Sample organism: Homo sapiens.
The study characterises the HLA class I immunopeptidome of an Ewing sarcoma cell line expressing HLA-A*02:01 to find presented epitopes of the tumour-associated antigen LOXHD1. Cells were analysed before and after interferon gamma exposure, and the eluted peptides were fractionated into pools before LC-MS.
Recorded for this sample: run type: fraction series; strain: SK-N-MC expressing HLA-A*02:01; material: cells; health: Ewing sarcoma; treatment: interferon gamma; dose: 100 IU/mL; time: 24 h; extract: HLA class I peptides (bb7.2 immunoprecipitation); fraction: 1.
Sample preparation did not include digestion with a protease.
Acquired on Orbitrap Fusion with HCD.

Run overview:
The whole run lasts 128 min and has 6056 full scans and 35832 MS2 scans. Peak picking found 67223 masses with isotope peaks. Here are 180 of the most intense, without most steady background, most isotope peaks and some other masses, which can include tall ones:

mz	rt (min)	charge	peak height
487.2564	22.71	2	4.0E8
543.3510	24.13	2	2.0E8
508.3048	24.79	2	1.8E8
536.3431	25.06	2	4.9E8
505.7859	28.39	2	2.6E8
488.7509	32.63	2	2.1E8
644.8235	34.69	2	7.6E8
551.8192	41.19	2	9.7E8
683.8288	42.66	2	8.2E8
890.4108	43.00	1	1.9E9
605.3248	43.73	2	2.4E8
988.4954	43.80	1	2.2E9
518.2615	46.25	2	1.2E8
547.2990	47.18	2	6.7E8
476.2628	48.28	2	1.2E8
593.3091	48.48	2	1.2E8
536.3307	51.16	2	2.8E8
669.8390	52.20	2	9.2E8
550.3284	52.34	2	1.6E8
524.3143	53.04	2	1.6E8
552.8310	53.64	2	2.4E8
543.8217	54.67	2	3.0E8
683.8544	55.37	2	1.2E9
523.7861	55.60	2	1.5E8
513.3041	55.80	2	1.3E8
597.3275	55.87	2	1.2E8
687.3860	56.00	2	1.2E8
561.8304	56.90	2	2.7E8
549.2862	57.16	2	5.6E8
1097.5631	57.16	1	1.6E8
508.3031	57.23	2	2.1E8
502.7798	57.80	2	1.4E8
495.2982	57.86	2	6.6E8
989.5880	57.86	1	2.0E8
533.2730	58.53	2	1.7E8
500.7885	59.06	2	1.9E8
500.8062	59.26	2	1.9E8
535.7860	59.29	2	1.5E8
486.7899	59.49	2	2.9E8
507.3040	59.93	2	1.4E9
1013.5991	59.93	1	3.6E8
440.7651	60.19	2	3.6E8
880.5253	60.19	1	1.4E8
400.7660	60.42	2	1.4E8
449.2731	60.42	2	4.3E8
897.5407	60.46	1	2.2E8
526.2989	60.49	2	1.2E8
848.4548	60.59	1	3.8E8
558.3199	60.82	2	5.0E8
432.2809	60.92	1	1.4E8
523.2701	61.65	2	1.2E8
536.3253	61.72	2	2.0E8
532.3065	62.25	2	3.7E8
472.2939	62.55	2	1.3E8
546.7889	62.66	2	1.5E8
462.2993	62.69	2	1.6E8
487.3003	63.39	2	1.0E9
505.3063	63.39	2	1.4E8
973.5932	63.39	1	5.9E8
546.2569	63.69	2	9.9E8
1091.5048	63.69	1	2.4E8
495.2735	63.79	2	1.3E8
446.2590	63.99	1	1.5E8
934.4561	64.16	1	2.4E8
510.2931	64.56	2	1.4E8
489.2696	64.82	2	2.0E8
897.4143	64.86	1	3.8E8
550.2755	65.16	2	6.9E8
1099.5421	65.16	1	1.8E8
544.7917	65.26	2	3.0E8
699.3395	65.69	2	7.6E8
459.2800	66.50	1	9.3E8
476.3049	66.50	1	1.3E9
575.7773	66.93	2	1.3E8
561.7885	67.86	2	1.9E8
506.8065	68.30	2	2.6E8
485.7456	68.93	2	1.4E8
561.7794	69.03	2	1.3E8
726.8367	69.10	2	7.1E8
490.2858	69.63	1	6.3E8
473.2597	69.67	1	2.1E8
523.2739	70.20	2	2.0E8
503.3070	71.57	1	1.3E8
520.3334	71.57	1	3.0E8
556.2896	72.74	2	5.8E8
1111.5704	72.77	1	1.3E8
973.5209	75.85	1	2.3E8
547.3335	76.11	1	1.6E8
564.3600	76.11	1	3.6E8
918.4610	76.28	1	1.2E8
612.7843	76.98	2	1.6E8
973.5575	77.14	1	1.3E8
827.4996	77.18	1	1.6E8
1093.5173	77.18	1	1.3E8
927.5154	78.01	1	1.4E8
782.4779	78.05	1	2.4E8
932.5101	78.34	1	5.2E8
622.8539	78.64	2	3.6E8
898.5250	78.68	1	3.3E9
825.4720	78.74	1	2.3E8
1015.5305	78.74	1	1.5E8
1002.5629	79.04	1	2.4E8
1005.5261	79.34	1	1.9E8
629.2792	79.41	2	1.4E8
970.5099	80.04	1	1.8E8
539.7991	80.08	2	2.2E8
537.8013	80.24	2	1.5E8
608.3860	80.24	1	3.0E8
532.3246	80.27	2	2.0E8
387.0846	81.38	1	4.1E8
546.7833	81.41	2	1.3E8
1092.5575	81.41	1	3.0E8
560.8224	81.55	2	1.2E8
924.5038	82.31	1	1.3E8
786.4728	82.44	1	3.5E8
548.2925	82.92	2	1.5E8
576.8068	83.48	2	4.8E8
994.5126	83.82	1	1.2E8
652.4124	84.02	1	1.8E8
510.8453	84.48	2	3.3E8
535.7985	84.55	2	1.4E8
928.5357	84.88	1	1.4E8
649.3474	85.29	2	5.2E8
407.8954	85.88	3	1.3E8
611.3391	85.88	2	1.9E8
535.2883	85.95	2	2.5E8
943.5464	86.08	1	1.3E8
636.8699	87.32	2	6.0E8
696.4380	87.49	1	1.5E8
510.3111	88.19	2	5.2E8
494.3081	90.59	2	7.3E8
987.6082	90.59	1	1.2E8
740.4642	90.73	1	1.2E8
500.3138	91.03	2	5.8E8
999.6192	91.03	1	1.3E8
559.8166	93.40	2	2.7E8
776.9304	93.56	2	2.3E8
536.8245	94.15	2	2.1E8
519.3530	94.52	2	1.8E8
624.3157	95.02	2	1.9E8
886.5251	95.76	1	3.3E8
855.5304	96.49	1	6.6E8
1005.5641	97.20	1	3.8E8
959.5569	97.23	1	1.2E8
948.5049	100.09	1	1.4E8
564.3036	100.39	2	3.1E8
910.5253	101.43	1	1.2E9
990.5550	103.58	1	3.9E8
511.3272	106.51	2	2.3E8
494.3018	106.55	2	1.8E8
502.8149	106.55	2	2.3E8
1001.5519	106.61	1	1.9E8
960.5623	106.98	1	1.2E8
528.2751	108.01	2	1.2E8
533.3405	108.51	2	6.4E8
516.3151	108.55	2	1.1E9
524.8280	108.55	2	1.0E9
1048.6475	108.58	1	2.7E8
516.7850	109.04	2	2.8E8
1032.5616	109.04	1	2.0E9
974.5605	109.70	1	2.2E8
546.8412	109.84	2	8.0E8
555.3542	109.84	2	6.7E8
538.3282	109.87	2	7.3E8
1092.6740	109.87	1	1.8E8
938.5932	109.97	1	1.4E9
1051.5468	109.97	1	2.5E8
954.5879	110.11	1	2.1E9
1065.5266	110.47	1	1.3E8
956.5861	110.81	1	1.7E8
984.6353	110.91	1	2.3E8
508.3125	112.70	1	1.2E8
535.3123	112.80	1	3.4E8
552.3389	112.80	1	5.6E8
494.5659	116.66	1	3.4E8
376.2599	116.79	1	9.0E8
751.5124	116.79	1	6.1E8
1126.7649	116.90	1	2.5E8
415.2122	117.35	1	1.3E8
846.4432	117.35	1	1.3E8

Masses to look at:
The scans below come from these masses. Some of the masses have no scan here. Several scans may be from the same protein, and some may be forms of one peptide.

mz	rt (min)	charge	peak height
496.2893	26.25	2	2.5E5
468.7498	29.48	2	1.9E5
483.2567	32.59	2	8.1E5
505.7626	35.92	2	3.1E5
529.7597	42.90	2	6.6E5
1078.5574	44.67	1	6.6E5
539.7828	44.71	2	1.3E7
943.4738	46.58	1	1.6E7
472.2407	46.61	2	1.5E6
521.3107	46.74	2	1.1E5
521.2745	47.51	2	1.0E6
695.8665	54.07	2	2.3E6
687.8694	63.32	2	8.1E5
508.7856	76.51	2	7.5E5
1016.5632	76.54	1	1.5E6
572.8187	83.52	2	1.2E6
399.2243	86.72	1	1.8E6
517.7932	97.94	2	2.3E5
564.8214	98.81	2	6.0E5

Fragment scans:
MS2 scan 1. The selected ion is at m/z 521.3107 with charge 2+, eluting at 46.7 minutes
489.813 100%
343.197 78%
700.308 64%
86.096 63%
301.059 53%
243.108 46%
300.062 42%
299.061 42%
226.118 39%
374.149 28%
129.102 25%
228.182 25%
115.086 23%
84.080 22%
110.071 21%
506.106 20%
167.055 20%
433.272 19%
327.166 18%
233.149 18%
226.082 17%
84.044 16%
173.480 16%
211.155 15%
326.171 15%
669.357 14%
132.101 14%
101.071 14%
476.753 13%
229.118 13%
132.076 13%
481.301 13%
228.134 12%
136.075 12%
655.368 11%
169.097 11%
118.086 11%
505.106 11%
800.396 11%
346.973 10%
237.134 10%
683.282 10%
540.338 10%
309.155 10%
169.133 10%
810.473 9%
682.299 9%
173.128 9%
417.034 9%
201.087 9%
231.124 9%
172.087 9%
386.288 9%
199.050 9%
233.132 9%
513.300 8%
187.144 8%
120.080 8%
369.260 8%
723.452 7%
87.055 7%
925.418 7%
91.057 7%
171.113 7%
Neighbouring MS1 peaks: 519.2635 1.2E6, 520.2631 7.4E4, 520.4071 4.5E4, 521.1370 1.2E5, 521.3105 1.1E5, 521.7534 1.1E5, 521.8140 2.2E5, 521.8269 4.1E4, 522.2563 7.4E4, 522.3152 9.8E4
Proposed peptides: unknown
Some peaks fit a peptide that may have been co-isolated: NQMPTQPQV (2+), giving y1 118.086, b2 243.108, y3 343.197, b3 374.149, y6 669.357, b6 700.308, y7 800.396, b8 925.418

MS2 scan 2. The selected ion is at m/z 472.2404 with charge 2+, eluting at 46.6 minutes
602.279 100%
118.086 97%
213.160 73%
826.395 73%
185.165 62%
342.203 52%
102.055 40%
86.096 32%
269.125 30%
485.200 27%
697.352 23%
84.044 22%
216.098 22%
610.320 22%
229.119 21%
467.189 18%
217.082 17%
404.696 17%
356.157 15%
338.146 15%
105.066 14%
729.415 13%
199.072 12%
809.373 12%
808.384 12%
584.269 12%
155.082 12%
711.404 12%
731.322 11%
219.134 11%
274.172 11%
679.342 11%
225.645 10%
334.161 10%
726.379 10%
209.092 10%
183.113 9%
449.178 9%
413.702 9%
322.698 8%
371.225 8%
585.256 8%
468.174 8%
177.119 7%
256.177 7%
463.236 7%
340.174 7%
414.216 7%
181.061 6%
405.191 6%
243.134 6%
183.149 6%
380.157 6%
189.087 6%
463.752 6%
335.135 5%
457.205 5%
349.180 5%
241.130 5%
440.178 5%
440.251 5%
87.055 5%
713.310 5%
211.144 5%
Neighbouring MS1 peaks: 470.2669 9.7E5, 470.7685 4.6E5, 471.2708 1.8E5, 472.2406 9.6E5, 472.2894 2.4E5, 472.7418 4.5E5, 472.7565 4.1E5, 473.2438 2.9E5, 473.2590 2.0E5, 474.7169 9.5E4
Proposed peptides:
  VLEPGNSEV (confidence 99%)
From: RNA-binding protein RO60 (RO60, P10155)
Fragment annotation:
y1 118.086
y3 334.161
y6 602.279
y7 731.322
b2 213.160
b3 342.203
b6 610.320
b7 697.352
b8 826.395
y2-H2O 229.119
y6-H2O 584.269
y6-NH3 585.256
y7-H2O 713.310
b7-H2O 679.342
b8-H2O 808.384
b8-NH3 809.373
a2 185.165
prec-H2O++ 463.236
internal-PG 155.082
internal-SE-CO 189.087
internal-SE-H2O 199.072
internal-SE 217.082
internal-LE 243.134
internal-PGN 269.125
internal-PGNS 356.157
internal-PGNSE 485.200
Imm-E-H2O 84.044
Imm-L/I 86.096
Imm-N 87.055
Imm-E 102.055

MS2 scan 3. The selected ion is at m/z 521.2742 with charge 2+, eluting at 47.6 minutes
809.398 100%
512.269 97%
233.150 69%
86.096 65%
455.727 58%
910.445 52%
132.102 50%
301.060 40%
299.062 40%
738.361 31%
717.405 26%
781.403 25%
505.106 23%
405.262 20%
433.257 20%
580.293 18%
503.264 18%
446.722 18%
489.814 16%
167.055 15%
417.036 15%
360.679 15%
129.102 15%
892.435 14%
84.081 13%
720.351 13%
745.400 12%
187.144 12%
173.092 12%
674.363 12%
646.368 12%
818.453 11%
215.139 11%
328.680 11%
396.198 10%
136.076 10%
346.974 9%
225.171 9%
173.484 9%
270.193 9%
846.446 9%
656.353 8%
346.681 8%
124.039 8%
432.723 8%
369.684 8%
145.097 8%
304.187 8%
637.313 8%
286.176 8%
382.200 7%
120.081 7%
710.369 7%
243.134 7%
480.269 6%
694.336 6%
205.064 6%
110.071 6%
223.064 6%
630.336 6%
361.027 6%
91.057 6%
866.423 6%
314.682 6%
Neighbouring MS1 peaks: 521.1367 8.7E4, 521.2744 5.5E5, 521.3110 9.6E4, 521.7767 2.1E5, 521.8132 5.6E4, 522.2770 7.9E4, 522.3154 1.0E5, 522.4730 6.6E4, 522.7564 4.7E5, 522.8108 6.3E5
Proposed peptides:
  RLYM[Oxidation]GTATL (confidence 99%)
From: NTF2-related export protein 1 (NXT1, Q9UKK6)
Fragment annotation:
y1 132.102
y2 233.150
y3 304.187
b2 270.193
b3 433.257
b4 580.293
b5 637.313
b6 738.361
b6++ 369.684
b7 809.398
b8 910.445
b8++ 455.727
y2-H2O 215.139
y3-H2O 286.176
b6-CH4SO 674.363
b6-H2O 720.351
b6-H2O++ 360.679
b7-CH4SO 745.400
b7-H2O++ 396.198
b8-CH4SO 846.446
b8-H2O 892.435
b8-H2O++ 446.722
a3 405.262
a6 710.369
a7 781.403
prec-H2O++ 512.269
internal-TA-CO 145.097
internal-TA 173.092
internal-M[Oxidation]G 205.064
Imm-L/I 86.096
Imm-Y 136.076

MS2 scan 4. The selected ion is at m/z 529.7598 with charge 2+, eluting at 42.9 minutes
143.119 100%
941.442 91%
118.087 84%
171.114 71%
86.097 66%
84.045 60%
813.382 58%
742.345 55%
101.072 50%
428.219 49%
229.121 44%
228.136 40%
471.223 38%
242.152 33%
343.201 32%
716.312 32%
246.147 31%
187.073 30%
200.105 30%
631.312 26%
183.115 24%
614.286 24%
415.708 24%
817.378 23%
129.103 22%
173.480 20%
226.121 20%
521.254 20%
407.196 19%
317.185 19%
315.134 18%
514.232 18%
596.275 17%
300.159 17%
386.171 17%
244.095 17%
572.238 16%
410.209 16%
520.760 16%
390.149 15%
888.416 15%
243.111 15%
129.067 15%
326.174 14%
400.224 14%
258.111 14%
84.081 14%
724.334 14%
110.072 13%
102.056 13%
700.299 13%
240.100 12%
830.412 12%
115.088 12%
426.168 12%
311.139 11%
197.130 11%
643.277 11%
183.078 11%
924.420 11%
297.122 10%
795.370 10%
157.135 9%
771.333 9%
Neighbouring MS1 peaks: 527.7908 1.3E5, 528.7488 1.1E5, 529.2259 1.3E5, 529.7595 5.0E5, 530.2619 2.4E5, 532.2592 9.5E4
Proposed peptides:
  GLAGEGEQAQV (confidence 99%)
From: Transcription factor E4F1 (E4F1, Q66K89)
Fragment annotation:
y1 118.087
y2 246.147
y3 317.185
y6 631.312
y8 817.378
y9 888.416
b2 171.114
b3 242.152
b5 428.219
b7 614.286
b8 742.345
b9 813.382
b10 941.442
y2-H2O 228.136
y2-NH3 229.121
y3-NH3 300.159
b5-H2O 410.209
b7-H2O 596.275
b8-H2O 724.334
b9-H2O 795.370
b10-NH3 924.420
a2 143.119
a5 400.224
prec-H2O++ 520.760
prec-NH3++ 521.254
internal-AG 129.067
internal-GE 187.073
internal-QA 200.105
internal-EQ-H2O 240.100
internal-GEG 244.095
internal-EQ 258.111
internal-GEQ-H2O 297.122
internal-GEQ 315.134
internal-GEQA 386.171
Imm-E-H2O 84.045
Imm-L/I 86.097
Imm-Q 101.072
Imm-E 102.056

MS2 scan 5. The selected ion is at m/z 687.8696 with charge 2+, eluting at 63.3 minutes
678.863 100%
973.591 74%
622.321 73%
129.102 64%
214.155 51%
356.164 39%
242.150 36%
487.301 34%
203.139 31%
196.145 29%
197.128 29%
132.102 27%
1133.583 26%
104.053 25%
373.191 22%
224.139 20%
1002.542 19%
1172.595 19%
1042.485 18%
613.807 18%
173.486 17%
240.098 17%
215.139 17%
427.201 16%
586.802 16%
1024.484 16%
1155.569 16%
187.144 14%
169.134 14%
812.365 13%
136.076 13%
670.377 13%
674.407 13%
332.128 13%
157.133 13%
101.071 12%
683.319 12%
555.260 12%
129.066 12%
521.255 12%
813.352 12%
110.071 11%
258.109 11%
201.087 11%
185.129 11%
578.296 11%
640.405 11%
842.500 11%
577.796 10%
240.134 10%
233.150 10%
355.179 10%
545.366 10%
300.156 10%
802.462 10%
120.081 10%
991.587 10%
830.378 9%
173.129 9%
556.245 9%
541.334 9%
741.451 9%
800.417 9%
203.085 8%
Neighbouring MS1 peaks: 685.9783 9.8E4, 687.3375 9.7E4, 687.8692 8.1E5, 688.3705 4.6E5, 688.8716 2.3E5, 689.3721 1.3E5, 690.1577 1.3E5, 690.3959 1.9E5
Proposed peptides:
  QLMAEQEKTLAL (confidence 99%)
From: Guanylate-binding protein 2 (GBP2, P32456)
Fragment annotation:
y1 132.102
y2 203.139
y5 545.366
y6 674.407
y7 802.462
y9 1002.542
y10 1133.583
b2 242.150
b3 373.191
b7 830.378
b10 1172.595
b10++ 586.802
b11++ 622.321
y2-H2O 185.129
b2-H2O 224.139
b3-H2O 355.179
b3-NH3 356.164
b4-NH3 427.201
b5-H2O 555.260
b5-NH3 556.245
b6-H2O 683.319
b7-H2O 812.365
b7-NH3 813.352
b9-NH3 1042.485
b9-H2O++ 521.255
b10-NH3 1155.569
b10-H2O++ 577.796
b11-NH3++ 613.807
a1 101.071
a2 214.155
prec-H2O++ 678.863
internal-TL-CO 187.144
internal-TL-H2O 197.128
internal-AE 201.087
internal-MA 203.085
internal-TL 215.139
internal-EQ-H2O 240.098
internal-EQ 258.109
internal-MAE 332.128
Imm-M 104.053
b10-H2O++ M+1 578.296

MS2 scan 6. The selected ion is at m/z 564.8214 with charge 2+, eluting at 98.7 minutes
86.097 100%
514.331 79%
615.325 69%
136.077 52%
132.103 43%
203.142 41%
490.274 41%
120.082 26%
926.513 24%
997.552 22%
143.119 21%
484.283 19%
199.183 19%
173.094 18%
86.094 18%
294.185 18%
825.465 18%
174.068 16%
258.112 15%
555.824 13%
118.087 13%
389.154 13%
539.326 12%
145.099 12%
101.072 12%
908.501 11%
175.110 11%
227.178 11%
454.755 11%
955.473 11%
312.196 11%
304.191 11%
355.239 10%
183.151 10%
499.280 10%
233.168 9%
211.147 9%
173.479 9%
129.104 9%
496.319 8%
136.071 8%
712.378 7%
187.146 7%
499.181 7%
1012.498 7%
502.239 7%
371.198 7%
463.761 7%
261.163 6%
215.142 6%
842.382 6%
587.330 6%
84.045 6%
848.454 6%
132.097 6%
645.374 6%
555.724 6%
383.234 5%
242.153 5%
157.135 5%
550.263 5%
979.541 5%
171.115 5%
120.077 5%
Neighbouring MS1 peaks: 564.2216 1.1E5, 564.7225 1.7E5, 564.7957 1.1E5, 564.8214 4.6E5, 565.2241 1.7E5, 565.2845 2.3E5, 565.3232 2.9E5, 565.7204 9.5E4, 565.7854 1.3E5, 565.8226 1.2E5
Proposed peptides:
  LLQEMPLTAL (confidence 99%)
From: RNA-binding protein RO60 (RO60, P10155)
Fragment annotation:
y1 132.103
y2 203.142
y3 304.191
y5 514.331
y6 645.374
b2 227.178
b3 355.239
b4 484.283
b5 615.325
b6 712.378
b7 825.465
b8 926.513
b9 997.552
y5-H2O 496.319
b8-H2O 908.501
b9-H2O 979.541
a2 199.183
a5 587.330
prec-H2O++ 555.824
internal-TA-CO 145.099
internal-TA 173.094
internal-PL-CO 183.151
internal-LT-CO 187.146
internal-PL 211.147
internal-LT 215.142
internal-LQ 242.153
internal-QE 258.112
internal-PLT-H2O 294.185
internal-PLT 312.196
internal-LQE 371.198
internal-PLTA 383.234
internal-QEM 389.154
internal-LQEM 502.239
Imm-E-H2O 84.045
Imm-L/I 86.097
Imm-Q 101.072
Likely interfering peptide: FLGYVDM[Oxidation]LGV (2+), giving y1 118.087, y2 175.110, b2 261.163, y5 550.263, b7 842.382, b8 955.473, b9 1012.498

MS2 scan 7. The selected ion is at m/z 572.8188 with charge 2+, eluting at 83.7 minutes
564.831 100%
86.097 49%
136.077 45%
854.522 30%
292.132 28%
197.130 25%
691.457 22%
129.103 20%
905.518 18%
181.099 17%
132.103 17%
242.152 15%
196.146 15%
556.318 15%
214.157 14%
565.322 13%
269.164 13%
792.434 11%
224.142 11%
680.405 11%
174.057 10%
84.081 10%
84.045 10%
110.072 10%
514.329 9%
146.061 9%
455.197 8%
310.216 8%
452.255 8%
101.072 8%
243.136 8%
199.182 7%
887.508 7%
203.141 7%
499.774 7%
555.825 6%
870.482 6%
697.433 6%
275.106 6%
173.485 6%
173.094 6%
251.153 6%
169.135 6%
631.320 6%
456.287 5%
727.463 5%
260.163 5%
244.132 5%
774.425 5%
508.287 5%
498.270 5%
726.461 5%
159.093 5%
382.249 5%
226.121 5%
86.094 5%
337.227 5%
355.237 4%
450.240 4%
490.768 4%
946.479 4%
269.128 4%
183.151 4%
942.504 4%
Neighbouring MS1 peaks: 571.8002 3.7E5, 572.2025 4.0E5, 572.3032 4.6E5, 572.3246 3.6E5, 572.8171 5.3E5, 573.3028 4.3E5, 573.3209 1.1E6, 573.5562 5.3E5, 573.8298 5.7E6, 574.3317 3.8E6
Relative to scan 6, this peptide measures about 15.99 Da heavier. Recurring here: that scan's b3, y1, y2 and y5. Moved by the same mass: scan 6's b5 to 631.320, b8 to 942.504.
Proposed peptides:
  LLQEM[Oxidation]PLTAL (confidence 90%)
From: RNA-binding protein RO60 (RO60, P10155)
Fragment annotation:
y1 132.103
y2 203.141
y5 514.329
b3 355.237
b5 631.320
b8 942.504
b3-H2O 337.227
a2 199.182
Imm-E-H2O 84.045
Imm-L/I 86.097
Imm-Q 101.072
Likely interfering peptide: YQYPVIIHL (2+), giving y2 269.164, b2 292.132, y3 382.249, b3 455.197, y6 691.457, y7 854.522

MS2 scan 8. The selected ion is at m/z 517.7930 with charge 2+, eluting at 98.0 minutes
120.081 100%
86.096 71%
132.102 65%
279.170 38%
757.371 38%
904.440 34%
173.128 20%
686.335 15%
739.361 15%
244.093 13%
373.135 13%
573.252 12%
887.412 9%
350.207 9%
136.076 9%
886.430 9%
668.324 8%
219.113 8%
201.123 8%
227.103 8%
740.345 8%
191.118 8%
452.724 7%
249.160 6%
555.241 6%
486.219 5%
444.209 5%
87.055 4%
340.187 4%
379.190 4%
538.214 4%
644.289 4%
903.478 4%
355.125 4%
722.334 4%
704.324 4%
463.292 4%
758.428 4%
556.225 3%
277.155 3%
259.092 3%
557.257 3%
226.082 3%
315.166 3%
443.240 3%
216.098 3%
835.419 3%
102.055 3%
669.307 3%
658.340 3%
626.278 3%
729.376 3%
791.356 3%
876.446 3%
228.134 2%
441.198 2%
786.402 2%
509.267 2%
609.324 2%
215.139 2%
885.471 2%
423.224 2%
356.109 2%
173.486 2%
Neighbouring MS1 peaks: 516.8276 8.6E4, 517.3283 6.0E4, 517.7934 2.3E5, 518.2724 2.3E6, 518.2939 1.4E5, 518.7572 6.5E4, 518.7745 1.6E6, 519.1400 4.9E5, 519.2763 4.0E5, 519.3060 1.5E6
Proposed peptides:
  YIPEITSVL (confidence 60%)
  anything else (confidence 40%)
From: Archaemetzincin-2 (AMZ2, Q86W34), if the peptide is right
Fragment annotation:
y1 132.102
y7 758.428
b2 277.155
b8 903.478
b7-H2O 786.402
b8-H2O 885.471
a2 249.160
internal-IPE 340.187
Imm-L/I 86.096
Imm-E 102.055
Imm-Y 136.076
Likely interfering peptide: SLNEEIAFL (2+), giving b2 201.123, y2 279.170, b3 315.166, y3 350.207, b4 444.209, y4 463.292, b5 573.252, b6 686.335, b7 757.371, y7 835.419, b8 904.440

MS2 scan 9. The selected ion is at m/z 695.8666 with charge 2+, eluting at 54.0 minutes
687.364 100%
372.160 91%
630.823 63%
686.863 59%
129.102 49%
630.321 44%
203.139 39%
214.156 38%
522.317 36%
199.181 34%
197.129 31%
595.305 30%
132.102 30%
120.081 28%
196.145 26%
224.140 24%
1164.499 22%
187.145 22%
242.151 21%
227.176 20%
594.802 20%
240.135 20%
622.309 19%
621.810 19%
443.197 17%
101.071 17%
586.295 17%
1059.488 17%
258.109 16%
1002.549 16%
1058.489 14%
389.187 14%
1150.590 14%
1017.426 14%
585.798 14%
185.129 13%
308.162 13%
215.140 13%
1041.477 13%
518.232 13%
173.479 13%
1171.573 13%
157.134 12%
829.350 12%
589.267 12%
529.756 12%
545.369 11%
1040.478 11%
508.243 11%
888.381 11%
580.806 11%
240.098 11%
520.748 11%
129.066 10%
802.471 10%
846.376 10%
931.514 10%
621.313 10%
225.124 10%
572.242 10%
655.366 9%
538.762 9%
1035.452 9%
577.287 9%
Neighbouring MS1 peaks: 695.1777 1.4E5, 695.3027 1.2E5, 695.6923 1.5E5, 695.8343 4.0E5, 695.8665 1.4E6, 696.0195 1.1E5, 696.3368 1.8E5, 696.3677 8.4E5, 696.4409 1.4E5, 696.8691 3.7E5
Compared with scan 5, the neutral mass is about 15.99 Da heavier. Shared peaks include scan 5's b2, y1, y2, y5, y7 and y9. Moved by the same mass, divided by the ion's charge: scan 5's b3 to 389.187, b7 to 846.376, b10++ to 594.802, b11++ to 630.321.
Proposed peptides:
  QLM[Oxidation]AEQEKTLAL (confidence 99%)
From: Guanylate-binding protein 2 (GBP2, P32456)
Fragment annotation:
y1 132.102
y2 203.139
y5 545.369
y7 802.471
y8 931.514
y9 1002.549
b2 242.151
b3 389.187
b5 589.267
b7 846.376
b10++ 594.802
b11++ 630.321
y2-H2O 185.129
b2-H2O 224.140
b2-NH3 225.124
b3-NH3 372.160
b4-NH3 443.197
b5-NH3 572.242
b7-NH3 829.350
b9-NH3 1058.489
b10-NH3 1171.573
b10-H2O++ 585.798
b11-H2O++ 621.313
b11-NH3++ 621.810
a1 101.071
a2 214.156
prec-H2O++ 686.863
internal-TL-CO 187.145
internal-TL-H2O 197.129
internal-TL 215.140
internal-EQ-H2O 240.098
internal-EQ 258.109
b10-H2O++ M+1 586.295
b11-NH3++ M+1 622.309
b11++ M+1 630.823
b9-NH3 M+1 1059.488

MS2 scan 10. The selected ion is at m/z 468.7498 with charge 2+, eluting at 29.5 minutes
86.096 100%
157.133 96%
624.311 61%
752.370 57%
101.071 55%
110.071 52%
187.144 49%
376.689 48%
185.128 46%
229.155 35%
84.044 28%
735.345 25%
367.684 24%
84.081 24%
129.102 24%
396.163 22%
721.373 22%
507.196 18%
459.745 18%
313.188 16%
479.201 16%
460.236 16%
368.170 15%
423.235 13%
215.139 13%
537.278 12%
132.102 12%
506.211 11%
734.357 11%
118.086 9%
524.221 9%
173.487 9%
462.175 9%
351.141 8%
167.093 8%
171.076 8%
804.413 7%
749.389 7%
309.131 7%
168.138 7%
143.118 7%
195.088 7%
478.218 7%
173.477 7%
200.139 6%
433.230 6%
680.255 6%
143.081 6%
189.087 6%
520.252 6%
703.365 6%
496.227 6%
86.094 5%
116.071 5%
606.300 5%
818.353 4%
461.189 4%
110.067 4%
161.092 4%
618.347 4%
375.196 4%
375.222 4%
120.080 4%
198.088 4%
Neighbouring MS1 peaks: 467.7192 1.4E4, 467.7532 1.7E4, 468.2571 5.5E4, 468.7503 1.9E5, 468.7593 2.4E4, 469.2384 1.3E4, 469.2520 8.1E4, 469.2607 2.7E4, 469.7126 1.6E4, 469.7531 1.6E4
Proposed peptides:
  ALQSNGHPL (confidence 99%)
From: POU domain, class 3, transcription factor 2 (POU3F2, P20265)
Fragment annotation:
y1 132.102
y2 229.155
y4 423.235
y5 537.278
y6 624.311
y7 752.370
y7++ 376.689
y8++ 433.230
b2 185.128
b3 313.188
y5-NH3 520.252
y6-H2O 606.300
y7-H2O 734.357
y7-NH3 735.345
y7-H2O++ 367.684
a2 157.133
prec-H2O++ 459.745
prec-NH3++ 460.236
internal-GH-CO 167.093
internal-GH 195.088
internal-NGH 309.131
internal-SNGH 396.163
Imm-Q-NH3 84.044
Imm-L/I 86.096
Imm-Q 101.071
Imm-H 110.071

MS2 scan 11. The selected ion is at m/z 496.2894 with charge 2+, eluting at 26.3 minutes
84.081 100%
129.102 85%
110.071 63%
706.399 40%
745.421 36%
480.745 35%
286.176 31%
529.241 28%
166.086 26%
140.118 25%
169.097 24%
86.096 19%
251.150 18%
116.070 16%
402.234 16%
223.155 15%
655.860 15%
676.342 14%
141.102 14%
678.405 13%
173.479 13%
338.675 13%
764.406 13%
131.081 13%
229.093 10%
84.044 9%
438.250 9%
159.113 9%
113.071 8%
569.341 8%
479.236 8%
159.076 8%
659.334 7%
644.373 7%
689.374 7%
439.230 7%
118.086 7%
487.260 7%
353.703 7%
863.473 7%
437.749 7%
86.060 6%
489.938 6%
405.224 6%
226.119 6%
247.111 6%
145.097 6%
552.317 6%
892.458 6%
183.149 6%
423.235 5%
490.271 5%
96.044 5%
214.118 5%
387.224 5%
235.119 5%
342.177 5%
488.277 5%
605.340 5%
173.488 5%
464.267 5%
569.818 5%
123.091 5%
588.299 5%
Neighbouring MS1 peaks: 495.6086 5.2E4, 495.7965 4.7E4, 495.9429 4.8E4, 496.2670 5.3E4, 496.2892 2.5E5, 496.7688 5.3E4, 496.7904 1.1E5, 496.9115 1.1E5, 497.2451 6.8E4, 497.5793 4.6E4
Proposed peptides:
  KVNNIHPAV (confidence 99%)
From: Lysine-specific demethylase 6A (KDM6A, O15550) (or a close relative)
Fragment annotation:
y1 118.086
y3 286.176
y4 423.235
y7 764.406
y8 863.473
b5 569.341
b6 706.399
b6++ 353.703
b8++ 437.749
y4-H2O 405.224
b4-H2O 438.250
b4-NH3 439.230
b5-NH3 552.317
b6-NH3 689.374
a6 678.405
internal-NNI 342.177
internal-NNIH 479.236
Imm-K-NH3 84.081
Imm-L/I 86.096
Imm-H 110.071

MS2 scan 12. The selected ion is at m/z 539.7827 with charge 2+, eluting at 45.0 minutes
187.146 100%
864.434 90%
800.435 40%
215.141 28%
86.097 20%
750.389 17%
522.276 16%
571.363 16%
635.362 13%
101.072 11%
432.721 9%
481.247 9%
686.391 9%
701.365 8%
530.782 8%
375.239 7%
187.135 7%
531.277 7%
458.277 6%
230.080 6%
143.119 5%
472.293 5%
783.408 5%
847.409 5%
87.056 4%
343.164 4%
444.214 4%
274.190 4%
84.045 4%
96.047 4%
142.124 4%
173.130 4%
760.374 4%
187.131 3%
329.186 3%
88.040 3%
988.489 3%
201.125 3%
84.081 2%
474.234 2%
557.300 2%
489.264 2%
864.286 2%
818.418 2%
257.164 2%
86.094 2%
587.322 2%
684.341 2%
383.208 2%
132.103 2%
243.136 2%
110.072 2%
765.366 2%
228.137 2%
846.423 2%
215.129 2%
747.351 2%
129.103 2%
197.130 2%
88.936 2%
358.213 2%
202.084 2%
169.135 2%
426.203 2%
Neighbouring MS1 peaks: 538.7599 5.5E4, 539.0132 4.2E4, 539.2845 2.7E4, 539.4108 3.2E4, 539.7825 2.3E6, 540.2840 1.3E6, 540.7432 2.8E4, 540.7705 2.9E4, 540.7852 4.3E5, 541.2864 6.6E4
Proposed peptides:
  TLNDIM[Oxidation]TRV (confidence 99%)
From: Nuclear factor related to kappa-B-binding protein (NFRKB, Q6P4R8)
Fragment annotation:
y2 274.190
y3 375.239
y4 522.276
y5 635.362
y6 750.389
y7 864.434
y7++ 432.721
y8++ 489.264
b2 215.141
b3 329.186
b4 444.214
b5 557.300
b8++ 481.247
y2-NH3 257.164
y3-NH3 358.213
y4-CH4SO 458.277
y5-CH4SO 571.363
y6-CH4SO 686.391
y7-CH4SO 800.435
y7-H2O 846.423
y7-NH3 847.409
b2-H2O 197.130
b4-H2O 426.203
a2 187.146
prec-H2O++ 530.782
prec-NH3++ 531.277
internal-ND-CO 202.084
internal-LN 228.137
internal-ND 230.080
internal-LND 343.164
Imm-L/I 86.097
Imm-N 87.056
Imm-D 88.040

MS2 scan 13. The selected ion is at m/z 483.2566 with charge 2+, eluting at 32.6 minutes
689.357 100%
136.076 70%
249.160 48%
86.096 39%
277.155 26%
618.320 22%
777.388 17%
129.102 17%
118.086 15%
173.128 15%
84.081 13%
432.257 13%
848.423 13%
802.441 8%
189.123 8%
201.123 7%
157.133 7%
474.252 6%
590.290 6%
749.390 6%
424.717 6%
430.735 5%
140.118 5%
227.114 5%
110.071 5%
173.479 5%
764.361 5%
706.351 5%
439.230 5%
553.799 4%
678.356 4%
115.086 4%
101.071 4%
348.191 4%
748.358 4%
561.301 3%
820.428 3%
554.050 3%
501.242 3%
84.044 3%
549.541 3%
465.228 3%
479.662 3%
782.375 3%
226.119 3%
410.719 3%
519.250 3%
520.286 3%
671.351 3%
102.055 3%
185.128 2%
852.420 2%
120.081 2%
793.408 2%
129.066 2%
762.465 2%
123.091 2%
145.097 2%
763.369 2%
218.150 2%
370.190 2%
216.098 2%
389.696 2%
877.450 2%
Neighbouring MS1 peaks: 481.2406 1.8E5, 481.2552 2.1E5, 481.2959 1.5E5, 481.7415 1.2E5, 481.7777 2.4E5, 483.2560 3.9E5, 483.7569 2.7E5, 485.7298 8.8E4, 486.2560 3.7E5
Proposed peptides:
  YLAGESRAV (confidence 99%)
From: Nuclear factor related to kappa-B-binding protein (NFRKB, Q6P4R8)
Fragment annotation:
y1 118.086
y2 189.123
y4 432.257
y5 561.301
y6 618.320
y7 689.357
y8 802.441
b2 277.155
b3 348.191
b7 777.388
b8 848.423
b8++ 424.717
y7-H2O 671.351
a2 249.160
a7 749.390
a8 820.428
prec-H2O++ 474.252
internal-AG-CO 101.071
internal-AG 129.066
internal-LA-CO 157.133
internal-LA 185.128
Imm-E-H2O 84.044
Imm-L/I 86.096
Imm-E 102.055
Imm-Y 136.076

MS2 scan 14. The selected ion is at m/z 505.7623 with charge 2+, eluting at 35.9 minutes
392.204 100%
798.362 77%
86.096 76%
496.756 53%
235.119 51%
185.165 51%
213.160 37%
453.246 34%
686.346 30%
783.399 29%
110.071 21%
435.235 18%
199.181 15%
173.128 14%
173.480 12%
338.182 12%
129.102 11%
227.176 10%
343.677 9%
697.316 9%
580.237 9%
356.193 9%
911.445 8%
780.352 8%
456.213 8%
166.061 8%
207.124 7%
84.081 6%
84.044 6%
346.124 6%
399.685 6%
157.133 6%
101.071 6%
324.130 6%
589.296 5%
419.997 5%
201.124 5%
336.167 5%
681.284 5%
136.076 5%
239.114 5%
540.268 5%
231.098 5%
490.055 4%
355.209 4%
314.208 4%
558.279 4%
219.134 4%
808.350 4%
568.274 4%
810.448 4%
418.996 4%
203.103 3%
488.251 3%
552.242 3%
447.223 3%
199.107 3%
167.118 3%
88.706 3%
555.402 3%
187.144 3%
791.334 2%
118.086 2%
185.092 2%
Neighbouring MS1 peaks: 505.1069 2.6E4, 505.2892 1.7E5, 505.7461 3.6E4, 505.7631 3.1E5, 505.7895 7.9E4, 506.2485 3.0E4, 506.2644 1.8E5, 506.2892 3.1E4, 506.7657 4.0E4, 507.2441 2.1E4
Proposed peptides:
  VLTEDPHTV (confidence 99%)
From: Transcription factor E4F1 (E4F1, Q66K89)
Fragment annotation:
y1 118.086
y2 219.134
y3 356.193
y4 453.246
y5 568.274
y6 697.316
y7 798.362
y7++ 399.685
y8 911.445
b2 213.160
b3 314.208
b5 558.279
b8++ 447.223
y2-H2O 201.124
y3-H2O 338.182
y4-H2O 435.235
y7-H2O 780.352
b5-H2O 540.268
a2 185.165
prec-H2O++ 496.756
internal-TE-CO 203.103
internal-PH-CO 207.124
internal-TE 231.098
internal-PH 235.119
internal-HT 239.114
internal-PHT 336.167
internal-TED 346.124
Imm-E-H2O 84.044
Imm-L/I 86.096
Imm-H 110.071

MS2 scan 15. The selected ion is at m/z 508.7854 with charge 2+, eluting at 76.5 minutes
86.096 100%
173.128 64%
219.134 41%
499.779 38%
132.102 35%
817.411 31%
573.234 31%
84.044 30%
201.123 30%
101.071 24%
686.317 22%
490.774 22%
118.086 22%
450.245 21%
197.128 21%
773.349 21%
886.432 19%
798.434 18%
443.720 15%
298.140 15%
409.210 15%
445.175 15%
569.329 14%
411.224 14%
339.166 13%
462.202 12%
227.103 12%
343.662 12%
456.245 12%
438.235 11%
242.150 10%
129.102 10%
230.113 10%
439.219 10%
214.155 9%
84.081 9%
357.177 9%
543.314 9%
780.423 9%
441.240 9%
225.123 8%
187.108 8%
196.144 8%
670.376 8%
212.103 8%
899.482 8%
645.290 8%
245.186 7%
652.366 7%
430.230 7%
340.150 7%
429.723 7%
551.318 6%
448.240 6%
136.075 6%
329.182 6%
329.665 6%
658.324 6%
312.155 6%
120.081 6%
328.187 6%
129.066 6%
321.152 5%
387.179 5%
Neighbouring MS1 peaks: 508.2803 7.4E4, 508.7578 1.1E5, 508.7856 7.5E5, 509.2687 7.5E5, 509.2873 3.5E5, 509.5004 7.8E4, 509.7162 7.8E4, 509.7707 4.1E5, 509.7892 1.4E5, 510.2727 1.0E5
Proposed peptides:
  QLDVLTQTV (confidence 99%)
From: POC1 centriolar protein homolog A (POC1A, Q8NBT0)
Fragment annotation:
y1 118.086
y2 219.134
y4 448.240
b2 242.150
b3 357.177
b4 456.245
b5 569.329
b6 670.376
b7 798.434
b8 899.482
y2-H2O 201.123
y4-H2O 430.230
y5-H2O 543.314
b2-NH3 225.123
b3-H2O 339.166
b3-NH3 340.150
b4-H2O 438.235
b4-NH3 439.219
b5-H2O 551.318
b6-H2O 652.366
b7-H2O 780.423
a1 101.071
a2 214.155
a3 329.182
prec-H2O++ 499.779
internal-TQ-H2O 212.103
internal-TQ 230.113
internal-LDV 328.187
Imm-Q-NH3 84.044
Imm-L/I 86.096
Likely interfering peptide: SLPEAM[Oxidation]QLL (2+), giving y1 132.102, y2 245.186, b6 645.290, b7 773.349, y7 817.411, b8 886.432

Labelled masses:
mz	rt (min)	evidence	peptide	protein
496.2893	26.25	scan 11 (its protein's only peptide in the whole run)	KVNNIHPAV	KDM6A (or a close relative) (rests on one peptide)
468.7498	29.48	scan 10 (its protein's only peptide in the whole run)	ALQSNGHPL	POU3F2 (rests on one peptide)
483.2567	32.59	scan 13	YLAGESRAV	NFRKB
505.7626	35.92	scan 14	VLTEDPHTV	E4F1
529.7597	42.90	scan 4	GLAGEGEQAQV	E4F1
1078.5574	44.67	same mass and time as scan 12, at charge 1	TLNDIM[Oxidation]TRV	NFRKB
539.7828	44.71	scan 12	TLNDIM[Oxidation]TRV	NFRKB
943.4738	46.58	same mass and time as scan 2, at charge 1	VLEPGNSEV	RO60
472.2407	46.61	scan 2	VLEPGNSEV	RO60
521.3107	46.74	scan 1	unassigned	-
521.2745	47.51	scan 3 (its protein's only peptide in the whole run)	RLYM[Oxidation]GTATL	NXT1 (rests on one peptide)
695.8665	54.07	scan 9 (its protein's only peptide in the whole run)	QLM[Oxidation]AEQEKTLAL	GBP2 (rests on one peptide)
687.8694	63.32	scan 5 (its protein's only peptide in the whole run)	QLMAEQEKTLAL	GBP2 (rests on one peptide)
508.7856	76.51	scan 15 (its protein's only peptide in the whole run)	QLDVLTQTV	POC1A (rests on one peptide)
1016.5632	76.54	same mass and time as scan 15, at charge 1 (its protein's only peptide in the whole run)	QLDVLTQTV	POC1A (rests on one peptide)
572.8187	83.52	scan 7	LLQEM[Oxidation]PLTAL	RO60
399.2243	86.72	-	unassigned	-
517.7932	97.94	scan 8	YIPEITSVL (uncertain)	AMZ2, if the peptide is right
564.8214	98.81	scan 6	LLQEMPLTAL	RO60

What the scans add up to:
- Scans 2, 6 and 7: 2 peptides of RNA-binding protein RO60 (RO60, P10155). These scans cover residues 272-281 and 293-301 of its 538 residues.
- Scans 4 and 14: 2 peptides of Transcription factor E4F1 (E4F1, Q66K89). These scans cover residues 172-182 and 620-628 of its 784 residues.
- Scans 12 and 13: 2 peptides of Nuclear factor related to kappa-B-binding protein (NFRKB, Q6P4R8). These scans cover residues 283-291 and 433-441 of its 1299 residues.